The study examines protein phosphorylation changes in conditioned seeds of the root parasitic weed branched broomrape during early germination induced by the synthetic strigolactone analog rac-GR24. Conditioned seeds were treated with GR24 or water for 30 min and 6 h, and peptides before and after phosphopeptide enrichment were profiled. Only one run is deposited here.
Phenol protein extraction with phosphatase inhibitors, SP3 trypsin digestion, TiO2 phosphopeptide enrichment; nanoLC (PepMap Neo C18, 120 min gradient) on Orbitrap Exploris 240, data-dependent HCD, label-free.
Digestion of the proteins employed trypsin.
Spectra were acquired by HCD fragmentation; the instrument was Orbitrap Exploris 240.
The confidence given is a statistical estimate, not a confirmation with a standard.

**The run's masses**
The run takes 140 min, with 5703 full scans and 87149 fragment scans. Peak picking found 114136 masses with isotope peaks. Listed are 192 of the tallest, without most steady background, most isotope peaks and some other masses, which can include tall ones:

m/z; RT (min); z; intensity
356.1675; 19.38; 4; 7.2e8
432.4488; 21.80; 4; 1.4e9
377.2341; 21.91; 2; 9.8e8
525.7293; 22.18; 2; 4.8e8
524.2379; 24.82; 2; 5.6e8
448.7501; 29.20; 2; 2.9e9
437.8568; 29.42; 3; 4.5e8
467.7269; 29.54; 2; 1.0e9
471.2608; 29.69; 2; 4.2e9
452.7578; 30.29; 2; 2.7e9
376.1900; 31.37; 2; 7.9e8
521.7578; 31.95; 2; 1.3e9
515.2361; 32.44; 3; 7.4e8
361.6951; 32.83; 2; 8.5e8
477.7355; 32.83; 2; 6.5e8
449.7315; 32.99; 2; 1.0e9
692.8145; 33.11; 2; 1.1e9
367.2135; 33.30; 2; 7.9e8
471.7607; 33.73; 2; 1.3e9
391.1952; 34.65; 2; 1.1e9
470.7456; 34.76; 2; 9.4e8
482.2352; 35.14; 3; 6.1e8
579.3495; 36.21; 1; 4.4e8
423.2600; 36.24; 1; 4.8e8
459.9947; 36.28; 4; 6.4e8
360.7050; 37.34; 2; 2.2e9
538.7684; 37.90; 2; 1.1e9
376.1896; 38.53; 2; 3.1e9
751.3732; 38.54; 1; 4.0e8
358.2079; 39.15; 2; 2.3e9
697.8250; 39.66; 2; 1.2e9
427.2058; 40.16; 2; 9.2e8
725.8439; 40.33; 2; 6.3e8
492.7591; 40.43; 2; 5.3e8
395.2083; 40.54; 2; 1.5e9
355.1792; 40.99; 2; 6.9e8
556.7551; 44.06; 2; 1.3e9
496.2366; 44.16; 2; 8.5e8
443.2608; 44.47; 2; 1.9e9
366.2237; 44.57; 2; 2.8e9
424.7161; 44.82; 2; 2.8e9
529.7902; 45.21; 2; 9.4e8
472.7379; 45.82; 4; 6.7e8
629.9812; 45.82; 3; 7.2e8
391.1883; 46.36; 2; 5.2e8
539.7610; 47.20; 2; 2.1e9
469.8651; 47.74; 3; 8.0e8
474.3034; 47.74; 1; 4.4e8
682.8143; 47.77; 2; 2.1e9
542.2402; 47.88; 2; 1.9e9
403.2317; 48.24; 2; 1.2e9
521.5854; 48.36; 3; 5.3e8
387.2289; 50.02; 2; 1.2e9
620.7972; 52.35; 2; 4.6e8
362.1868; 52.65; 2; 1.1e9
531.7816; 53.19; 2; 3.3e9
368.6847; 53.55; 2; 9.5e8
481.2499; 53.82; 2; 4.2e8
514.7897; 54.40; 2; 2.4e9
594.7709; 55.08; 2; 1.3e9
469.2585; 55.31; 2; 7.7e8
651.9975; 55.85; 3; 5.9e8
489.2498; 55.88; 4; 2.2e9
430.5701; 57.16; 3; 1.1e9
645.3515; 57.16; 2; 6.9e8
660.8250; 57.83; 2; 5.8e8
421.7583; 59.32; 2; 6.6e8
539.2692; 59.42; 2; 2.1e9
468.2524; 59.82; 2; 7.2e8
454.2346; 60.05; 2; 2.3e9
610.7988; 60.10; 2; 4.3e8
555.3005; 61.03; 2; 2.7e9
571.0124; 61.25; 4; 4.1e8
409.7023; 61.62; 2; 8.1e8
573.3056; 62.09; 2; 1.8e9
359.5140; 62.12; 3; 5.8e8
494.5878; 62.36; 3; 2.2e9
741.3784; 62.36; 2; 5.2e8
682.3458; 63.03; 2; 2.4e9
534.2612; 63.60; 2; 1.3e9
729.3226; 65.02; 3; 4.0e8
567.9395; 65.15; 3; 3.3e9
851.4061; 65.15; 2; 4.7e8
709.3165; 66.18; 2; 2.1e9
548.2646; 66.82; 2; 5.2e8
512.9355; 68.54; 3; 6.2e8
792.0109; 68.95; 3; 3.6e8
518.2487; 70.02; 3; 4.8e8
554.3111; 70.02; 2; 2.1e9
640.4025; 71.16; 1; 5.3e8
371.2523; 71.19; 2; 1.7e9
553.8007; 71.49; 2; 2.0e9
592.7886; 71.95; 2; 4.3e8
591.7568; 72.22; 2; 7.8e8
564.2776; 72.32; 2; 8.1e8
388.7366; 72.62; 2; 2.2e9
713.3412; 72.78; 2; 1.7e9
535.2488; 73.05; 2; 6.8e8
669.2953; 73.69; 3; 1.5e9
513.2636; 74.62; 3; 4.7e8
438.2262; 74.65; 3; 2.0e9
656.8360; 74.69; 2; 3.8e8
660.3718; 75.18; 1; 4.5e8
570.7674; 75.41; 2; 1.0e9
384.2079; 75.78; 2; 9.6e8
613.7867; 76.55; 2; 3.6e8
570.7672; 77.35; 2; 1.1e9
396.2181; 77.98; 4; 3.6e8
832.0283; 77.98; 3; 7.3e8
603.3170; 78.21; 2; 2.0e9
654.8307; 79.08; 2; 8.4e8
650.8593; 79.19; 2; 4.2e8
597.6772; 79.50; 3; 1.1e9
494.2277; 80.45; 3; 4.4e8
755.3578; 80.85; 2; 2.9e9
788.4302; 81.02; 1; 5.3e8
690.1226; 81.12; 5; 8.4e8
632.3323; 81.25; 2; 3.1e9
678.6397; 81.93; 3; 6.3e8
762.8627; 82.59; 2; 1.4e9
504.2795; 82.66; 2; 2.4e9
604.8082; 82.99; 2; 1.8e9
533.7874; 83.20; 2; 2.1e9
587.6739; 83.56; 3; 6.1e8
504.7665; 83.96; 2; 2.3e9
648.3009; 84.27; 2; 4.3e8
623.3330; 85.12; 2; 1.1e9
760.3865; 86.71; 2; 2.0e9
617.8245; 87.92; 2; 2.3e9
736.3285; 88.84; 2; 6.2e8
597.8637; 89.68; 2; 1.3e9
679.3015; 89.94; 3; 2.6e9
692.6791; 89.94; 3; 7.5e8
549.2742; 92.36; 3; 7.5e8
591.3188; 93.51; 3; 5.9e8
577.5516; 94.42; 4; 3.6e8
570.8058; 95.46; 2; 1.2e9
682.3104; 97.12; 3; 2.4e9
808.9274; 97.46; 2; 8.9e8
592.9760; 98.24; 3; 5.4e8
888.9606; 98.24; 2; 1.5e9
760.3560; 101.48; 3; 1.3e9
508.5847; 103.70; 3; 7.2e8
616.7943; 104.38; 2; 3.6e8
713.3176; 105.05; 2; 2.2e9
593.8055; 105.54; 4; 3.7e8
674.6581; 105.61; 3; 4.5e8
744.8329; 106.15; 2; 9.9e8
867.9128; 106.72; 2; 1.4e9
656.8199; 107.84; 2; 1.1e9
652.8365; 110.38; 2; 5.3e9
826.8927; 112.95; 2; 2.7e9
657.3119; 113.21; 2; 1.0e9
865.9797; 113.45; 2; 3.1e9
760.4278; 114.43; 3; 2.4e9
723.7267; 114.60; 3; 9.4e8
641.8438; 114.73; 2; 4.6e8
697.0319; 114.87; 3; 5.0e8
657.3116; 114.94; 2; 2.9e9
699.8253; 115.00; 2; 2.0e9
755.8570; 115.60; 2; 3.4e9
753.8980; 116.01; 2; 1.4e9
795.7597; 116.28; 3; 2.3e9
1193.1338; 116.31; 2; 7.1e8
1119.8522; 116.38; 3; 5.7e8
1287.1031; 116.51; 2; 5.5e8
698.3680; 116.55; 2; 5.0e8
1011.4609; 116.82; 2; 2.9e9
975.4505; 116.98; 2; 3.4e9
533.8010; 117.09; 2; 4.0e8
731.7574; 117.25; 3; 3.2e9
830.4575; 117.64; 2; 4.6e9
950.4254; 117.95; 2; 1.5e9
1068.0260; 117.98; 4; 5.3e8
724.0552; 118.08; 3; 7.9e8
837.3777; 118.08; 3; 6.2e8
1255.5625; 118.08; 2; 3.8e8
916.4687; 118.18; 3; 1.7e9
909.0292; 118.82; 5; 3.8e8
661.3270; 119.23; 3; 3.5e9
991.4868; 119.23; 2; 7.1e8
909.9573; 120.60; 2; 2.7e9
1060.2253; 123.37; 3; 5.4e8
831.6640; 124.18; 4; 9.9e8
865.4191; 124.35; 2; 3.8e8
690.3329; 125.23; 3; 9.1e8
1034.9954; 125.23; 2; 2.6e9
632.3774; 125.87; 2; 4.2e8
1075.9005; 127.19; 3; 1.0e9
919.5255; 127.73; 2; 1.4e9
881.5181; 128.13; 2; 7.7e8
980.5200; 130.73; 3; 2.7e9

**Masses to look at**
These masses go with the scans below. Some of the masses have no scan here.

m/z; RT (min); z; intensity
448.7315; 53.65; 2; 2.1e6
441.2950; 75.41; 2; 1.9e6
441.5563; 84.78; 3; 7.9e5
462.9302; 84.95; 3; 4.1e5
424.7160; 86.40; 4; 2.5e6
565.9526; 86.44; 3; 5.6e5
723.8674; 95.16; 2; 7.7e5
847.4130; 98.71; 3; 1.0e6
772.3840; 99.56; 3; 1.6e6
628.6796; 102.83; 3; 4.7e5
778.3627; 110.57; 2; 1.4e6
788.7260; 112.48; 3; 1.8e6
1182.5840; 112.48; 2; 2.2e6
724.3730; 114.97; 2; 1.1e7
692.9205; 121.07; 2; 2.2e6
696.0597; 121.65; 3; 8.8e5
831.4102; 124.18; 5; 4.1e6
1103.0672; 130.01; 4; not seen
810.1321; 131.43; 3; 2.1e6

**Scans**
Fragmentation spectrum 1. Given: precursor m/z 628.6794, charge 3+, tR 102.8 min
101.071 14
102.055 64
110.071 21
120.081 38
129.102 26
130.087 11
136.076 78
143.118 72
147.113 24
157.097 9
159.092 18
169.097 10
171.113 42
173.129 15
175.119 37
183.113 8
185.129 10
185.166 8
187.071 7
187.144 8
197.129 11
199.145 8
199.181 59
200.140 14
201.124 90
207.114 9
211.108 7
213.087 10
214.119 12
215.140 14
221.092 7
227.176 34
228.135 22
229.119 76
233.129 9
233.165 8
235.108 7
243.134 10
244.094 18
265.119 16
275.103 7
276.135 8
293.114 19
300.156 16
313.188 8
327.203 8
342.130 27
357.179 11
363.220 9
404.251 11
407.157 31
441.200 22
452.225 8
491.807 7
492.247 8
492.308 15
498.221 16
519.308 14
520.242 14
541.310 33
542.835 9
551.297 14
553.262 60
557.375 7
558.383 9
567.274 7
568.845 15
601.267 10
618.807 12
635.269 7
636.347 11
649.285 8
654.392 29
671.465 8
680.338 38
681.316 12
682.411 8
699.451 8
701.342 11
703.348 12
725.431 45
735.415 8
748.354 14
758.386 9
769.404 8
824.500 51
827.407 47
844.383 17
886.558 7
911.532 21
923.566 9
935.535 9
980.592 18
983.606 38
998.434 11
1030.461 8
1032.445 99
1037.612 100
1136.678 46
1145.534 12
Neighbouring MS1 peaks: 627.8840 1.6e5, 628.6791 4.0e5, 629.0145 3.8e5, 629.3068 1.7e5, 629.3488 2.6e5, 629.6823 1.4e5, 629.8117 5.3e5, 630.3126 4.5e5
Explained peaks:
  102.055 imm. E
  110.071 imm. H
  129.102 y1-H2O
  130.087 y1-NH3
  136.076 imm. Y
  147.113 y1
  201.124 a2
  211.108 b2-H2O
  214.119 VGG internal
  229.119 b2
  313.188 VGGV internal
  327.203 NLV internal
  357.179 ENL internal
  363.220 y7++
  404.251 y4
  407.157 YEN internal
  519.308 y11++
  520.242 YENL internal
  541.310 y5
  568.845 y12++
  635.269 b5
  654.392 y6
  682.411 y14++
  725.431 y7
  748.354 b6
  824.500 y8
  923.566 y9
  980.592 y10
  1037.612 y11
  1136.678 y12
ID: VEYENLVGGVVAIHSGLK 99%

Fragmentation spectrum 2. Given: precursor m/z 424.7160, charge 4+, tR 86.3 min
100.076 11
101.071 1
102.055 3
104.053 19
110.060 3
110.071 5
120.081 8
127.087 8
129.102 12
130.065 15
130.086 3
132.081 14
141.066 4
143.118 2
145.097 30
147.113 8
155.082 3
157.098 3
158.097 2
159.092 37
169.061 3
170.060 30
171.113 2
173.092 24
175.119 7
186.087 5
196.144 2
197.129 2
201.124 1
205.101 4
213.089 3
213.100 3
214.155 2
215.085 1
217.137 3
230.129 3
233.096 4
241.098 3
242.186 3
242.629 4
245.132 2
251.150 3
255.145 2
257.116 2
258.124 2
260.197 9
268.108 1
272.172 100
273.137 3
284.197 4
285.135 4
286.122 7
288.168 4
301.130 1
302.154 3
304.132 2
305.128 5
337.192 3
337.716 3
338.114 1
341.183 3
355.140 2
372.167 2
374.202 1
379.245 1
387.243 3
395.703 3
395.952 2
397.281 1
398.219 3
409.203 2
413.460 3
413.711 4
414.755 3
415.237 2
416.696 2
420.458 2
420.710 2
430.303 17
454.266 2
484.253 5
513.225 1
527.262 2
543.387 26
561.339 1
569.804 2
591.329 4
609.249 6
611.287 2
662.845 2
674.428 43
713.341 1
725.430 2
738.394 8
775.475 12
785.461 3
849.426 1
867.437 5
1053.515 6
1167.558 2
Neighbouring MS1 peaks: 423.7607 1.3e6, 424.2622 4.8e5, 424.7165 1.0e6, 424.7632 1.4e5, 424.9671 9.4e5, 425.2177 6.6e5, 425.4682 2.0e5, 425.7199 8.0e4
Explained peaks:
  102.055 imm. E
  110.071 imm. H
  120.081 imm. F
  159.092 imm. W
  175.119 y1
  230.129 a2
  242.629 y4++
  255.145 y2-NH3
  258.124 b2
  272.172 y2
  288.168 y7+++
  337.192 y8+++
  341.183 KPD internal
  355.140 b3-NH3
  372.167 b3
  379.245 HLK internal
  398.219 FHL internal
  420.458 prec-NH3++++
  420.710 prec-NH3++++ isotope
  454.266 LKPD internal
  484.253 y4
  527.262 EFHL internal
  569.804 y9++
  662.845 y10++
  725.430 y6
ID: WANWEFHLKPDPR 99%

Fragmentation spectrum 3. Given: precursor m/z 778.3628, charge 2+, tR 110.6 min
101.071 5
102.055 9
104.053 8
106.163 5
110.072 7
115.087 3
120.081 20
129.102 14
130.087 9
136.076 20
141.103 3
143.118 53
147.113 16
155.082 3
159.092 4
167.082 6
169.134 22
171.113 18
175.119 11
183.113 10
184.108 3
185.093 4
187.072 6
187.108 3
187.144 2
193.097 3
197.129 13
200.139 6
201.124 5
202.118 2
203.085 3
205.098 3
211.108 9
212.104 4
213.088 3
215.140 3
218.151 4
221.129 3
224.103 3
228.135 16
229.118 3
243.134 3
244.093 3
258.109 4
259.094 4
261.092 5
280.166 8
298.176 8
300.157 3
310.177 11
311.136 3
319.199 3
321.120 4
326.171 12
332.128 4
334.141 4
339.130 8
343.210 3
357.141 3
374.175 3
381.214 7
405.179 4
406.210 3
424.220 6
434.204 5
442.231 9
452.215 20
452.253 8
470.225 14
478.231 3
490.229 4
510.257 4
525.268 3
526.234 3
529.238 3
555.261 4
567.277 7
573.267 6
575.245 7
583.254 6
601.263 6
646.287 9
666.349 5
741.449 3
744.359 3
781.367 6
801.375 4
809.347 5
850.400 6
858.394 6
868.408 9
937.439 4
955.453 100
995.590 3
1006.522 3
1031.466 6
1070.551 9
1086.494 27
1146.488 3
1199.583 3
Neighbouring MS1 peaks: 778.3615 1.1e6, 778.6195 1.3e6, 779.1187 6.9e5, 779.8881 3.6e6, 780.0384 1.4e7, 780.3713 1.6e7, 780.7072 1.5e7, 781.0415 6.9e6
Explained peaks:
  102.055 imm. E
  104.053 imm. M
  120.081 imm. F
  129.102 y1-H2O
  130.087 y1-NH3
  136.076 imm. Y
  147.113 y1
  212.104 PGG internal
  280.166 PSL-H2O internal
  298.176 PSL internal
  310.177 y2
  339.130 b4-H2O
  357.141 b4
  381.214 y3
  442.231 a5
  452.215 b5-H2O
  470.225 b5
  478.231 y9++
  510.257 y4
  573.267 a6
  575.245 PGGSFE internal
  583.254 b6-H2O
  601.263 b6
  744.359 y6
  801.375 y7
  858.394 y8
  937.439 y9-H2O
  955.453 y9
  1086.494 y10
  1199.583 y11
ID: N[Deamidated]GPSLMPGGSFEAYK 98%

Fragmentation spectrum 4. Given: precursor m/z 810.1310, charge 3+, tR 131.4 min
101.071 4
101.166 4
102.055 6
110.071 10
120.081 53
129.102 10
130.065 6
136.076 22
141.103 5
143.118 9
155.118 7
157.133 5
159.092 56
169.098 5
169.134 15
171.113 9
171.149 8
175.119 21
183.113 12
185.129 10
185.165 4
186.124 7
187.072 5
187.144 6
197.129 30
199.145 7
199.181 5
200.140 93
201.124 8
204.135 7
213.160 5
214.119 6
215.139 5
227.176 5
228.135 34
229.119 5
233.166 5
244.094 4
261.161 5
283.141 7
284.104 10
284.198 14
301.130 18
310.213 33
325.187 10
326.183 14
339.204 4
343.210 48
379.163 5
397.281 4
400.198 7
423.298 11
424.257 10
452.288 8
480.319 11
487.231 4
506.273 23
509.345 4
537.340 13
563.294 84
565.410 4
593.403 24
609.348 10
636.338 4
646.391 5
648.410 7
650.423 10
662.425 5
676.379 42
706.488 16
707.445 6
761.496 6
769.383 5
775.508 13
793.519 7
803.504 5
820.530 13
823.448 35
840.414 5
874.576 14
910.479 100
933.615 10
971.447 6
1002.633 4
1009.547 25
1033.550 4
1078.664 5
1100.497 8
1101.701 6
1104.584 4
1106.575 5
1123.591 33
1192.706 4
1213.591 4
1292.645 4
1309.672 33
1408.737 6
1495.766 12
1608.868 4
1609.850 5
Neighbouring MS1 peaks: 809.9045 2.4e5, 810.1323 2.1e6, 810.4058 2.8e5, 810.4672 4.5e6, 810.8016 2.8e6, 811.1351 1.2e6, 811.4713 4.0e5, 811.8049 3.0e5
Explained peaks:
  120.081 imm. F
  136.076 imm. Y
  141.103 PA-CO internal
  143.118 LG-CO internal
  159.092 imm. W
  169.098 PA internal
  169.134 PV-CO internal
  171.113 LG internal
  175.119 y1
  183.113 LS-H2O internal
  185.165 VL-CO internal
  186.124 NV-CO internal
  197.129 PV internal
  199.181 LL-CO internal
  200.140 a2
  201.124 LS internal
  213.160 VL internal
  214.119 NV internal
  227.176 LL internal
  228.135 b2
  233.166 FL-CO internal
  261.161 FL internal
  284.198 LLG internal
  301.130 WN internal
  310.213 IPV internal
  325.187 b3
  326.183 y3-NH3
  343.210 y3
  397.281 LLGL internal
  400.198 VWN internal
  423.298 IPVL internal
  424.257 b4
  480.319 PVLLG internal
  487.231 SVWN internal
  506.273 y4
  509.345 a5
  537.340 b5
  563.294 y5
  593.403 PVLLGL internal
  650.423 b6
  676.379 y6
  707.445 b7
  803.504 b8-NH3
  820.530 b8
  823.448 y7
  910.479 y8
  933.615 b9
  1002.633 b10-H2O
  1009.547 y9
  1101.701 b11-H2O
  1123.591 y10
  1292.645 y11-NH3
  1309.672 y11
  1408.737 y12
  1495.766 y13
  1608.868 y14
ID: NIPVLLGLLSVWNVSFLGYPAR 99%

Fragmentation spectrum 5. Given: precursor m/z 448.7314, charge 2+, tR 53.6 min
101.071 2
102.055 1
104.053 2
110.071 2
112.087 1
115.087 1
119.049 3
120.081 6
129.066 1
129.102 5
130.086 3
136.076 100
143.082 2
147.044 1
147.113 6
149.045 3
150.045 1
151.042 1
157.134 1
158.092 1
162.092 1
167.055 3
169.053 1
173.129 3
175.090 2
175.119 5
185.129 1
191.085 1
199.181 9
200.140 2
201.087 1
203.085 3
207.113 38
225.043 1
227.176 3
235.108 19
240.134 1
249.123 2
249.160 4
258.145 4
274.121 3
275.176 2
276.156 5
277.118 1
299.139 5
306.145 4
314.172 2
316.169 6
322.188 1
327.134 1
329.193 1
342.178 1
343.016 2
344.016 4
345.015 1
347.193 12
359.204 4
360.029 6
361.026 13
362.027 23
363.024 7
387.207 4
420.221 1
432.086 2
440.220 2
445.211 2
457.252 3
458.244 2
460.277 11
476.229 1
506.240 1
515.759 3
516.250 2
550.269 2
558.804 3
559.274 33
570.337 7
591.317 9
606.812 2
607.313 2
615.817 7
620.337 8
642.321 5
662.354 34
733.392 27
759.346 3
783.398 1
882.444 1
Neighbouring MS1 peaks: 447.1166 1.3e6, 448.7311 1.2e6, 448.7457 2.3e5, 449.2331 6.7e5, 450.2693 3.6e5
Explained peaks:
  102.055 imm. E
  104.053 imm. M
  115.087 AA-CO internal
  129.102 y1-H2O
  130.086 y1-NH3
  136.076 imm. Y
  143.082 AA internal
  147.113 y1
  157.134 LA-CO internal
  175.090 AM-CO internal
  185.129 LA internal
  201.087 AE internal
  203.085 AM internal
  207.113 a2
  235.108 b2
  258.145 y2-H2O
  274.121 AAM internal
  276.156 y2
  306.145 b3
  314.172 LAE internal
  316.169 AML internal
  347.193 y3
  387.207 AAML internal
  440.220 prec-NH3++
  445.211 MLAE internal
  460.277 y4
  550.269 b5
  591.317 y5
  662.354 y6
  733.392 y7
ID: YAAMLAEK 99%

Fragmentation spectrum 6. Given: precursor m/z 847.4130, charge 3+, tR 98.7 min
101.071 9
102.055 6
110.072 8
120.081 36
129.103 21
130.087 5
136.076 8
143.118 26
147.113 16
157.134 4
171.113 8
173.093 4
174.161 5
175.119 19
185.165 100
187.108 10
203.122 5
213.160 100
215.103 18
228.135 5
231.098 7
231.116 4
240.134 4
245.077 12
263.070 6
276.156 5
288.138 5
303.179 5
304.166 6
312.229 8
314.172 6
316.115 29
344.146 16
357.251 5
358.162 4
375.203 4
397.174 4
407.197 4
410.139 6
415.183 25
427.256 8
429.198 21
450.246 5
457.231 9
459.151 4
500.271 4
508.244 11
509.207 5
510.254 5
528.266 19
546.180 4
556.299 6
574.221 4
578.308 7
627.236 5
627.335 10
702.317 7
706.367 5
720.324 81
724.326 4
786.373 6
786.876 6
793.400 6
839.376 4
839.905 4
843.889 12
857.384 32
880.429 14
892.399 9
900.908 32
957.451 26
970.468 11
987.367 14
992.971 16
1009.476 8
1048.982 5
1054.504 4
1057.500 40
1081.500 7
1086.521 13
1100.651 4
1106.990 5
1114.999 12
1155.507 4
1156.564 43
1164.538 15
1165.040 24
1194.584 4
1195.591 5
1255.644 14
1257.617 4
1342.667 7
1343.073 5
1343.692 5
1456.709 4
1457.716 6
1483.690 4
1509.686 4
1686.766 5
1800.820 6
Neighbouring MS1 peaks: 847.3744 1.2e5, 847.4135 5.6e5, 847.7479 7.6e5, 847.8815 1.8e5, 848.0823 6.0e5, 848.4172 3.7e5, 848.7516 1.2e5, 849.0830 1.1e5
Explained peaks:
  102.055 imm. E
  110.072 imm. H
  129.103 y1-H2O
  130.087 y1-NH3
  147.113 y1
  185.165 a2
  187.108 SV internal
  213.160 b2
  215.103 VD internal
  228.135 IN internal
  245.077 DE internal
  276.156 y2
  312.229 b3
  314.172 VVD internal
  316.115 DEA internal
  344.146 VDE internal
  407.197 y3
  415.183 VDEA internal
  427.256 b4
  429.198 y7++
  459.151 NDDN internal
  508.244 y4
  556.299 b5
  574.221 PDTME internal
  627.335 b6
  702.317 y6-H2O
  720.324 y6
  786.373 y14++
  786.876 y14++ isotope
  839.376 y7-H2O
  843.889 y15++
  857.384 y7
  892.399 y16-NH3++
  900.908 y16++
  957.451 y17++
  970.468 y8
  992.971 y18++
  1048.982 y19-NH3++
  1057.500 y9
  1114.999 y20++
  1156.564 y10
  1164.538 y21++
  1165.040 y21++ isotope
  1255.644 y11
  1342.667 y12
  1456.709 y13
  1457.716 y13 isotope
  1686.766 y15
  1800.820 y16
ID: LVVDEAINDDNSVVSLHPDTMEK 99%

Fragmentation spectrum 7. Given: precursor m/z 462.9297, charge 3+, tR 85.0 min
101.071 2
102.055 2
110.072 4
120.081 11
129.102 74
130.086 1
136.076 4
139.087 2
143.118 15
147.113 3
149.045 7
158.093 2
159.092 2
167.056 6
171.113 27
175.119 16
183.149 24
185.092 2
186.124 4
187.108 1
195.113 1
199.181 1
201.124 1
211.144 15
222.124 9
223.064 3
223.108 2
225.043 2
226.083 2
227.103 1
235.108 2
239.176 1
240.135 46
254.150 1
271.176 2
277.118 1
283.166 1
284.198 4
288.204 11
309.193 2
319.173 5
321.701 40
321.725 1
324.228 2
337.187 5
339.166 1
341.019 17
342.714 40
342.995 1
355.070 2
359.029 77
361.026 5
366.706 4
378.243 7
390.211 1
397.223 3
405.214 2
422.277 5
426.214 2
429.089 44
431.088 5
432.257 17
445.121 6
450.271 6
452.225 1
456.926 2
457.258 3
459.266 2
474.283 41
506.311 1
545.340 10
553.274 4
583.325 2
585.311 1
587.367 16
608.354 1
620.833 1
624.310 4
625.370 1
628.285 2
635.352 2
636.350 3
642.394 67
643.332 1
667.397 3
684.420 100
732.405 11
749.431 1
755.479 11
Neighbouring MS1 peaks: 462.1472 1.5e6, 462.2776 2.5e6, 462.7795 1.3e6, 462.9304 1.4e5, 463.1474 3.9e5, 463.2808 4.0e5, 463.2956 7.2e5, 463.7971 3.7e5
Explained peaks:
  101.071 a1
  102.055 imm. E
  120.081 imm. F
  158.093 y1-NH3
  175.119 y1
  226.083 b2-H2O
  339.166 b3-H2O
  366.706 y6++
  456.926 prec-H2O+++
  457.258 prec-NH3+++
  459.266 y8++
  506.311 y4
  635.352 y5
  732.405 y6
ID: QDILGKPELFAR 90%

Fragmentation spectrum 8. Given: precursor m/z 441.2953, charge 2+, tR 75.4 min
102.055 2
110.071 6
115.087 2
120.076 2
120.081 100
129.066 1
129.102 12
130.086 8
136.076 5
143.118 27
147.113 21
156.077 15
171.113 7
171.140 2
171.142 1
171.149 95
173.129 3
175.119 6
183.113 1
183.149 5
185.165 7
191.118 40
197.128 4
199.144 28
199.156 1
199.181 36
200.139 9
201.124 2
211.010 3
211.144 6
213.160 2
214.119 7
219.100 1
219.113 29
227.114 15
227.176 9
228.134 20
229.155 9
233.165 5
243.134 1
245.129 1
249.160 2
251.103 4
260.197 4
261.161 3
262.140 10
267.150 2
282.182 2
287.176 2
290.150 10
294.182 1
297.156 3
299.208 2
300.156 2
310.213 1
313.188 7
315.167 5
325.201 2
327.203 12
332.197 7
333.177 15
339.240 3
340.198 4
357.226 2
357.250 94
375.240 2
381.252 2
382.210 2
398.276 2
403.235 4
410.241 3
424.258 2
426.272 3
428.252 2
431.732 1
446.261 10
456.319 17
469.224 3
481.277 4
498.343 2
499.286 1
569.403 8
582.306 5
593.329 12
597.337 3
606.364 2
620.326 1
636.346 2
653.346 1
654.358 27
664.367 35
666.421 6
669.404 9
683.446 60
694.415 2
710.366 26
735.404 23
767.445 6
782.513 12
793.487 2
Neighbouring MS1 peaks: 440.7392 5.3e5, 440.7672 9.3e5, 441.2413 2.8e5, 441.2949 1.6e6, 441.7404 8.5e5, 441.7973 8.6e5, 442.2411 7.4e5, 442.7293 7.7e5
Explained peaks:
  129.102 y1-H2O
  130.086 y1-NH3
  147.113 y1
  171.149 a2
  199.144 b2
  260.197 y2
  310.213 VLP internal
  313.188 b3
  327.203 NVL internal
  339.240 y3-H2O
  357.250 y3
  424.258 NVLP internal
  426.272 VNVL internal
  569.403 y5
  666.421 y6-NH3
  683.446 y6
  782.513 y7
ID: VVNVLPLK 75%; else VVNLVPLK 20%

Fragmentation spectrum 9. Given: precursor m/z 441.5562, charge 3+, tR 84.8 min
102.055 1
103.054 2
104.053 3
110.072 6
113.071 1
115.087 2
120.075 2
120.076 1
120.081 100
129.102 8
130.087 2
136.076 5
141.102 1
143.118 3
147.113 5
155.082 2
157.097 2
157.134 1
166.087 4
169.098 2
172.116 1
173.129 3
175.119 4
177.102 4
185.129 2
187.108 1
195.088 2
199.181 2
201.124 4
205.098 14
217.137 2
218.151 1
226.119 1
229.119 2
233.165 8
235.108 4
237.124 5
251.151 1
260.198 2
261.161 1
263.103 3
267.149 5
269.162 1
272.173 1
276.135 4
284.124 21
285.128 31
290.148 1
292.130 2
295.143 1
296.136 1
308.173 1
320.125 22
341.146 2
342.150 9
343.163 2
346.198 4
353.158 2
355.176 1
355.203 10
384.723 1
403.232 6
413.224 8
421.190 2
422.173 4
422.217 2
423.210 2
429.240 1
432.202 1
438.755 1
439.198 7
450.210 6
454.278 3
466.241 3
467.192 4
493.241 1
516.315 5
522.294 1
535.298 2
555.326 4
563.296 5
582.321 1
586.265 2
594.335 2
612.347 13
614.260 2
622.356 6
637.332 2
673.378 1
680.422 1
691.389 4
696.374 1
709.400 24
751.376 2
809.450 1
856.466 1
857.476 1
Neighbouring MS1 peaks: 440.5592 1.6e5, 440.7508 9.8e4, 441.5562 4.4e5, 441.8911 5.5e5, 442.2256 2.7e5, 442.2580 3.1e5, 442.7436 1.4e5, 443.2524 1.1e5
Explained peaks:
  110.072 imm. H
  120.081 imm. F
  129.102 y1-H2O
  130.087 y1-NH3
  147.113 y1
  155.082 PG internal
  177.102 a2
  195.088 GH internal
  205.098 b2
  235.108 DF-CO internal
  251.151 HI internal
  260.198 y2
  263.103 DF internal
  267.149 FF-CO internal
  269.162 y5-H2O++
  292.130 a3
  295.143 FF internal
  296.136 TGH internal
  308.173 GHI internal
  320.125 b3
  346.198 y7-H2O++
  353.158 GTGH internal
  355.203 y7++
  439.198 a4
  450.210 PGTGH internal
  454.278 y4
  467.192 b4
  555.326 y5
  563.296 PGTGHI internal
  586.265 a5
  594.335 y6-H2O
  612.347 y6
  614.260 b5
  691.389 y7-H2O
  709.400 y7
  856.466 y8
ID: FGDFFPGTGHIK 99%

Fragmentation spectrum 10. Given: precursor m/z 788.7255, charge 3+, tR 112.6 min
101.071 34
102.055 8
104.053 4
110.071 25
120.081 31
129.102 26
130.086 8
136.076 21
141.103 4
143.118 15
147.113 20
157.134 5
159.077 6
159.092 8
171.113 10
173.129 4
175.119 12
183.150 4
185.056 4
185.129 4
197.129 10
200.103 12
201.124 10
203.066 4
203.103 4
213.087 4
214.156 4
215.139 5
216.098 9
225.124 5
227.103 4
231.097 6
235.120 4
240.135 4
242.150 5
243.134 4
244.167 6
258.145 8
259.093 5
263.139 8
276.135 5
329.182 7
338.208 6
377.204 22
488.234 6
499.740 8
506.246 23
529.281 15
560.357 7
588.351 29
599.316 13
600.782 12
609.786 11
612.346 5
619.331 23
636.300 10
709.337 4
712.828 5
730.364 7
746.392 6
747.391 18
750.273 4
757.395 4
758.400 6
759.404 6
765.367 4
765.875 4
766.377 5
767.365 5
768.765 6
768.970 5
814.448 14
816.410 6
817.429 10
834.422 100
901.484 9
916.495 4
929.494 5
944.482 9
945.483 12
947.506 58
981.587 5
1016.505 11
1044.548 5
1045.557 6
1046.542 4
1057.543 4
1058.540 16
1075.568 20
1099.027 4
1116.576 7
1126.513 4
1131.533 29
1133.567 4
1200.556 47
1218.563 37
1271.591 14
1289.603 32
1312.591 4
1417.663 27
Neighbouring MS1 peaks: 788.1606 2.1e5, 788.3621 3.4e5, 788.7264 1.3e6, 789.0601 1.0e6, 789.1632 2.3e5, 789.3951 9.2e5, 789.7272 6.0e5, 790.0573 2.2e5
Explained peaks:
  101.071 imm. Q
  102.055 imm. E
  110.071 imm. H
  129.102 y1-H2O
  130.086 y1-NH3
  147.113 y1
  159.077 SA internal
  173.129 LS-CO internal
  185.056 SD-H2O internal
  197.129 a2
  200.103 AQ internal
  201.124 LS internal
  203.066 SD internal
  203.103 ET-CO internal
  213.087 ET-H2O internal
  214.156 QL-CO internal
  215.139 IE-CO internal
  216.098 SQ internal
  225.124 b2
  227.103 PE internal
  231.097 ET internal
  235.120 HP internal
  242.150 QL internal
  243.134 IE internal
  258.145 y2-H2O
  329.182 QLS internal
  338.208 b3
  377.204 y3
  488.234 y4-H2O
  506.246 y4
  529.281 y9-H2O++
  560.357 a5
  588.351 b5
  600.782 b11-H2O++
  609.786 b11++
  619.331 y5
  636.300 b12-H2O++
  709.337 b13++
  730.364 y6-NH3
  747.391 y6
  765.875 b14++
  766.377 b14++ isotope
  814.448 b7
  816.410 y7-H2O
  834.422 y7
  901.484 b8
  929.494 y8-H2O
  947.506 y8
  1016.505 b9
  1058.540 y9-NH3
  1075.568 y9
  1131.533 b10
  1200.556 b11-H2O
  1218.563 b11
  1271.591 b12-H2O
  1289.603 b12
  1417.663 b13
ID: [Gln->pyro-Glu]-QLLLHPESDDSAQLSQIETEK 99%

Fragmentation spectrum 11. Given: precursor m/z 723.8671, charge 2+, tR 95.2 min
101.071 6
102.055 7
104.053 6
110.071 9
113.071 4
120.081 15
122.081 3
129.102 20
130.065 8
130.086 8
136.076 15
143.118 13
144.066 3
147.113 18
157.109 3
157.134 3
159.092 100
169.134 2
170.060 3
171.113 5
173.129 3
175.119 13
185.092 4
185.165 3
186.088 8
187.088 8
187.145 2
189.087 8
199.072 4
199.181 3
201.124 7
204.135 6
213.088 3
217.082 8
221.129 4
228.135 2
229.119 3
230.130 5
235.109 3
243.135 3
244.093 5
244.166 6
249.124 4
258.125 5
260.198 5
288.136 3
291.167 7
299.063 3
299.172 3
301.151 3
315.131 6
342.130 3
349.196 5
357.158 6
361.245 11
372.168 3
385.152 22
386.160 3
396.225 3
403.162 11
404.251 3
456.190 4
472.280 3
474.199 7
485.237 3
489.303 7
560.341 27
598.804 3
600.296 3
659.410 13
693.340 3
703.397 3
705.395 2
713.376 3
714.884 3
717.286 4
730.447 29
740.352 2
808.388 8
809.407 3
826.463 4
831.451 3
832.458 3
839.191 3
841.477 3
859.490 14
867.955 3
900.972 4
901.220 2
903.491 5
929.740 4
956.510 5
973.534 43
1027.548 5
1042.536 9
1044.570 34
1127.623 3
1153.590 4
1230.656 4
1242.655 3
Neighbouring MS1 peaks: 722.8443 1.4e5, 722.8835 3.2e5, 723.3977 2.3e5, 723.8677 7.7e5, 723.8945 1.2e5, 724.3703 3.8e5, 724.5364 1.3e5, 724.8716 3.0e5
Explained peaks:
  101.071 imm. Q
  102.055 imm. E
  129.102 y1-H2O
  130.086 y1-NH3
  143.118 AV-CO internal
  147.113 y1
  159.092 imm. W
  171.113 AV internal
  186.088 AN internal
  189.087 a2
  199.072 b2-H2O
  217.082 b2
  230.130 WA-CO internal
  244.093 NE internal
  258.125 WA internal
  260.198 y2
  288.136 TW internal
  299.172 VAQ internal
  301.151 AQT internal
  315.131 ANE internal
  361.245 y3
  372.168 WAN internal
  385.152 b3-H2O
  403.162 b3
  456.190 b4-H2O
  472.280 y4-NH3
  474.199 b4
  489.303 y4
  560.341 y5
  659.410 y6
  717.286 b6
  730.447 y7
  841.477 y8-H2O
  859.490 y8
  956.510 y9-NH3
  973.534 y9
  1027.548 y10-NH3
  1044.570 y10
  1230.656 y11
ID: DTWANEAVAQTIK 99%

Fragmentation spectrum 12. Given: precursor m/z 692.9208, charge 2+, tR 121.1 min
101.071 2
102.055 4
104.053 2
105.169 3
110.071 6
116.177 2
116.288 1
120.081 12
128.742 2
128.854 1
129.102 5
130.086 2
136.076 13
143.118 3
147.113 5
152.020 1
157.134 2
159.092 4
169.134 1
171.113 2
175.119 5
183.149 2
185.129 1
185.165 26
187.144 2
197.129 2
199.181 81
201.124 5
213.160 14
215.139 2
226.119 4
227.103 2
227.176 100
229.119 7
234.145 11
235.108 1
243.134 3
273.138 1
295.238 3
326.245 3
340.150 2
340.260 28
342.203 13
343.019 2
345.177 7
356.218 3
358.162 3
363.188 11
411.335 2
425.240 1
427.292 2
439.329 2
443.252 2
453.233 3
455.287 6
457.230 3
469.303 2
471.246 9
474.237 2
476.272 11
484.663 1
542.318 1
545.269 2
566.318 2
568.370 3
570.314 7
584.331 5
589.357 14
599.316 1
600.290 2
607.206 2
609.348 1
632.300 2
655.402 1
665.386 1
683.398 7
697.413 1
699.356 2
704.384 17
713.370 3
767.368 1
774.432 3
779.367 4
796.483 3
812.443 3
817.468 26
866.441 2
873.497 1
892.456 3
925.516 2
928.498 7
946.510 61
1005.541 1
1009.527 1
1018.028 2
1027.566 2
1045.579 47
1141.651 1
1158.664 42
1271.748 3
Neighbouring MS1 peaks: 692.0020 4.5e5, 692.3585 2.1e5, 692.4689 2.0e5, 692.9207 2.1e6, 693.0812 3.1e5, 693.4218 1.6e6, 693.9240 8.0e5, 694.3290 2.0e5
Explained peaks: no assignments
ID: unassigned

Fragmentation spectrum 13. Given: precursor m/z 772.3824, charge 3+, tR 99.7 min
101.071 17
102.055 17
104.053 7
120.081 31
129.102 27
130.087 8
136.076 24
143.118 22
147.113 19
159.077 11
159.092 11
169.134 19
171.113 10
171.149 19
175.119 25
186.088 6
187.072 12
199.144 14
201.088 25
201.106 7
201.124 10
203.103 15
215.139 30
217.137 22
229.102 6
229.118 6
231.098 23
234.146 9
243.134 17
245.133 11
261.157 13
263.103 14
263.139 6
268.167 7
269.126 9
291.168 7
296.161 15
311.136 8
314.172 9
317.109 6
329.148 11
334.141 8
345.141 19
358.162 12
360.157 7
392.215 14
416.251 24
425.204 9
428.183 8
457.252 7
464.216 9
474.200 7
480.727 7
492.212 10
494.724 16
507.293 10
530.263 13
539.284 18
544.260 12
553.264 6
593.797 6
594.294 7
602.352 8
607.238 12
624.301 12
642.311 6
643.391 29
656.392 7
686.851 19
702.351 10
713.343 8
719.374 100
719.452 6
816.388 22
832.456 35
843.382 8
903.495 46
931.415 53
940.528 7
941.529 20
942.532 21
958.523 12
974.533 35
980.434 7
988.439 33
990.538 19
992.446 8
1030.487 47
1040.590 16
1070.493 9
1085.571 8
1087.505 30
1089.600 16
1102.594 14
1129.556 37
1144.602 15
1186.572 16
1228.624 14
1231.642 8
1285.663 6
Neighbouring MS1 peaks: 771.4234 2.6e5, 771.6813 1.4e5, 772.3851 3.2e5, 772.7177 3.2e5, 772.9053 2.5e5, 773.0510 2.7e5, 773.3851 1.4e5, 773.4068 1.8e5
Explained peaks:
  101.071 imm. Q
  102.055 imm. E
  104.053 imm. M
  120.081 imm. F
  129.102 y1-H2O
  130.087 y1-NH3
  136.076 imm. Y
  147.113 y1
  217.137 a2
  234.146 y2
  245.133 b2
  291.168 y3
  314.172 VVD internal
  329.148 VDN internal
  392.215 y4
  492.212 VDNY internal
  494.724 b8++
  539.284 y5
  544.260 b9++
  593.797 b10++
  594.294 b10++ isotope
  702.351 y6
  816.388 y7
  931.415 y8
  988.439 b8
  1030.487 y9
  1070.493 b9-NH3
  1087.505 b9
  1129.556 y10
  1186.572 b10
  1228.624 y11
  1285.663 b11
ID: LMQN[Deamidated]EKNEVVVVDNYFTGSK 50%; else LMQNEKN[Deamidated]EVVVVDNYFTGSK 35%; else LMQ[Deamidated]NEKNEVVVVDNYFTGSK 10%

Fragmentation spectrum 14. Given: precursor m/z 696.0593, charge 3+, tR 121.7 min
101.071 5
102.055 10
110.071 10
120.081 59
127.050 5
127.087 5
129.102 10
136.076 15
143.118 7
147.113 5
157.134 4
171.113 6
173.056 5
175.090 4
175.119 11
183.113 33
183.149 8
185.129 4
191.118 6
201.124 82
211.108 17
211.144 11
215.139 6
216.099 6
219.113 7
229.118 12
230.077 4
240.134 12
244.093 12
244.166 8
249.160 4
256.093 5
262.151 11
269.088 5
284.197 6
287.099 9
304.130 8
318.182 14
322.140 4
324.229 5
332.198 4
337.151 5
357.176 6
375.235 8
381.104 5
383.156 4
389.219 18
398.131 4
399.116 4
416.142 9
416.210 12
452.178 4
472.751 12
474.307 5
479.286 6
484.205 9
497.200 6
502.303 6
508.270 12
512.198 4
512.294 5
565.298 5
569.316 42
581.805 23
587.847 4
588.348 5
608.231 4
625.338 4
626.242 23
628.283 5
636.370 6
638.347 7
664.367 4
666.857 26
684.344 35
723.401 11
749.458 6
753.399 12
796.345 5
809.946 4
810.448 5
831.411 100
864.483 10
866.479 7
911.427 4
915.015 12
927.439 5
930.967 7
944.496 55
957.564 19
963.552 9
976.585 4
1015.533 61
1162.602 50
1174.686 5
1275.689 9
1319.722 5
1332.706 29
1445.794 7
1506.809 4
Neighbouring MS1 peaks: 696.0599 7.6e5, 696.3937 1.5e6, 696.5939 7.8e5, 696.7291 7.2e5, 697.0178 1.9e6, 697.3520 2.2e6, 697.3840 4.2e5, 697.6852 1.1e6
Explained peaks:
  101.071 imm. Q
  127.050 b2-H2O
  129.102 y1-H2O
  136.076 imm. Y
  147.113 y1
  240.134 b3-H2O
  244.166 y2
  375.235 y6++
  636.370 y5
  749.458 y6
  753.399 y12++
  809.946 y13++
  810.448 y13++ isotope
  864.483 y7
  866.479 y14++
  915.015 y15++
  963.552 y8
  1319.722 y11
ID: GSIPLLWDQIVDLTYKPK 90%

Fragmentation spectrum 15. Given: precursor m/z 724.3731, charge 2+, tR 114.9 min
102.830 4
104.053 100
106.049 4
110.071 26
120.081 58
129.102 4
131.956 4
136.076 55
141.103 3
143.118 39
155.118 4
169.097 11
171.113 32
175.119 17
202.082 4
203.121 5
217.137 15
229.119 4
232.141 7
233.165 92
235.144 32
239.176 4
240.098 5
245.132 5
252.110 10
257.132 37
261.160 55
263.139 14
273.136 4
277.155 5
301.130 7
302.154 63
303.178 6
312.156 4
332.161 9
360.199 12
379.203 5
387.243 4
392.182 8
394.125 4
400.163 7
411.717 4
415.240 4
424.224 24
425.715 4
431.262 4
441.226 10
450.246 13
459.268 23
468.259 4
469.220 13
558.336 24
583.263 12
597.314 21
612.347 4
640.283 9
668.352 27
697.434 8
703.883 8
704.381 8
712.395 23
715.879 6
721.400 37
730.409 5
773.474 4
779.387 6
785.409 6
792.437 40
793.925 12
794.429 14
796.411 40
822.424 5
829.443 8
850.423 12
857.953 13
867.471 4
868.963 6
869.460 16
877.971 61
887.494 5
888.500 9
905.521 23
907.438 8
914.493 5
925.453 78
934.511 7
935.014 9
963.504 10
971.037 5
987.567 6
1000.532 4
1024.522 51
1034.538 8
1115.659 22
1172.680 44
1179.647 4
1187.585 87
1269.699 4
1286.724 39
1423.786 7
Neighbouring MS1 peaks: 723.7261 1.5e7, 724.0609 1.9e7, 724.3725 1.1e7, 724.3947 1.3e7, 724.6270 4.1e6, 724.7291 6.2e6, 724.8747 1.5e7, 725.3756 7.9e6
Explained peaks:
  120.081 imm. F
  136.076 imm. Y
  175.119 y1
  233.165 a2
  261.160 b2
  303.178 y2
  392.182 YVE internal
  424.224 b3
  450.246 y3
  597.314 y4
  668.352 y5
  779.387 y6-NH3
  796.411 y6
  907.438 y7-H2O
  925.453 y7
  1024.522 y8
  1187.585 y9
ID: FIYVEQAFFQR 99%

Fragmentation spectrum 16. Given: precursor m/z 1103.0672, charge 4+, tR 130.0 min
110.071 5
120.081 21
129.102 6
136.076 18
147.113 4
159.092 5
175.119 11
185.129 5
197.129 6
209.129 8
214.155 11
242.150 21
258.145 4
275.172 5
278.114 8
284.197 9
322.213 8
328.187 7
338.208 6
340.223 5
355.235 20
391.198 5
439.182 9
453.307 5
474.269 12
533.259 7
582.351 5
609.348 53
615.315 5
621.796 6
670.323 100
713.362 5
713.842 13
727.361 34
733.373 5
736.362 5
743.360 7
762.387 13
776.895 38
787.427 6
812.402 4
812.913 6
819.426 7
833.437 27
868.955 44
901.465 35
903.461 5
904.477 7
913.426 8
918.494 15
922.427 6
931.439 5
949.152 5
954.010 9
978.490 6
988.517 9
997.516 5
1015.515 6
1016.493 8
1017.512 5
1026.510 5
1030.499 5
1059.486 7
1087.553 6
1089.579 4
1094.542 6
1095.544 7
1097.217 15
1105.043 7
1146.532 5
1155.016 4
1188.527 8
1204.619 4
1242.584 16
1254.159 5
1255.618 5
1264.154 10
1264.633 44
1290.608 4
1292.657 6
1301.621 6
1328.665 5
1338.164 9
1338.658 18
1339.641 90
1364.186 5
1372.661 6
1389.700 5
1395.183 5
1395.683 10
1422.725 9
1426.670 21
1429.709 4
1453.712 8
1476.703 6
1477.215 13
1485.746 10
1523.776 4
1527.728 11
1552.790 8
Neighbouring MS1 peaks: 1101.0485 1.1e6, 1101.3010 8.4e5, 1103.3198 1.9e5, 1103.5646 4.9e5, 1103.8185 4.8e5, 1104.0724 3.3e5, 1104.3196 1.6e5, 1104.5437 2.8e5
Explained peaks:
  120.081 imm. F
  129.102 y1-H2O
  136.076 imm. Y
  147.113 y1
  242.150 AVA internal
  258.145 y2-H2O
  284.197 VLA internal
  355.235 LAVA internal
  439.182 PPED internal
  727.361 b13++
  776.895 b14++
  833.437 b15++
  868.955 b16++
  918.494 b17++
  954.010 b18++
  988.517 b19-H2O++
  997.516 b19++
  1453.712 b13
  1552.790 b14
ID: YGFTAVDRPEGFLVLAVASLGEEIKEFPSPPEDTRALEEK isolated at M+2 60%

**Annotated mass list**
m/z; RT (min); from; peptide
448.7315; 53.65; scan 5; YAAMLAEK
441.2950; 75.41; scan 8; VVNVLPLK (uncertain)
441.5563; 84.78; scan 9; FGDFFPGTGHIK
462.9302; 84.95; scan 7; QDILGKPELFAR
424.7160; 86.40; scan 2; WANWEFHLKPDPR
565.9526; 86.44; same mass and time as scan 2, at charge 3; WANWEFHLKPDPR
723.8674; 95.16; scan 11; DTWANEAVAQTIK
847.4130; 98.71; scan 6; LVVDEAINDDNSVVSLHPDTMEK
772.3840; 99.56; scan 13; LMQN[Deamidated]EKNEVVVVDNYFTGSK (site uncertain)
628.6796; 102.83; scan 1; VEYENLVGGVVAIHSGLK
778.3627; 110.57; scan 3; N[Deamidated]GPSLMPGGSFEAYK
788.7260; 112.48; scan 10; [Gln->pyro-Glu]-QLLLHPESDDSAQLSQIETEK
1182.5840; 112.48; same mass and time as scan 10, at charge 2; [Gln->pyro-Glu]-QLLLHPESDDSAQLSQIETEK
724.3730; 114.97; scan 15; FIYVEQAFFQR
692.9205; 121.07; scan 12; not assigned
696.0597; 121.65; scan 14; GSIPLLWDQIVDLTYKPK
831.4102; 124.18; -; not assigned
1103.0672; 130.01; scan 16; YGFTAVDRPEGFLVLAVASLGEEIKEFPSPPEDTRALEEK isolated at M+2 (uncertain)
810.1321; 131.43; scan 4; NIPVLLGLLSVWNVSFLGYPAR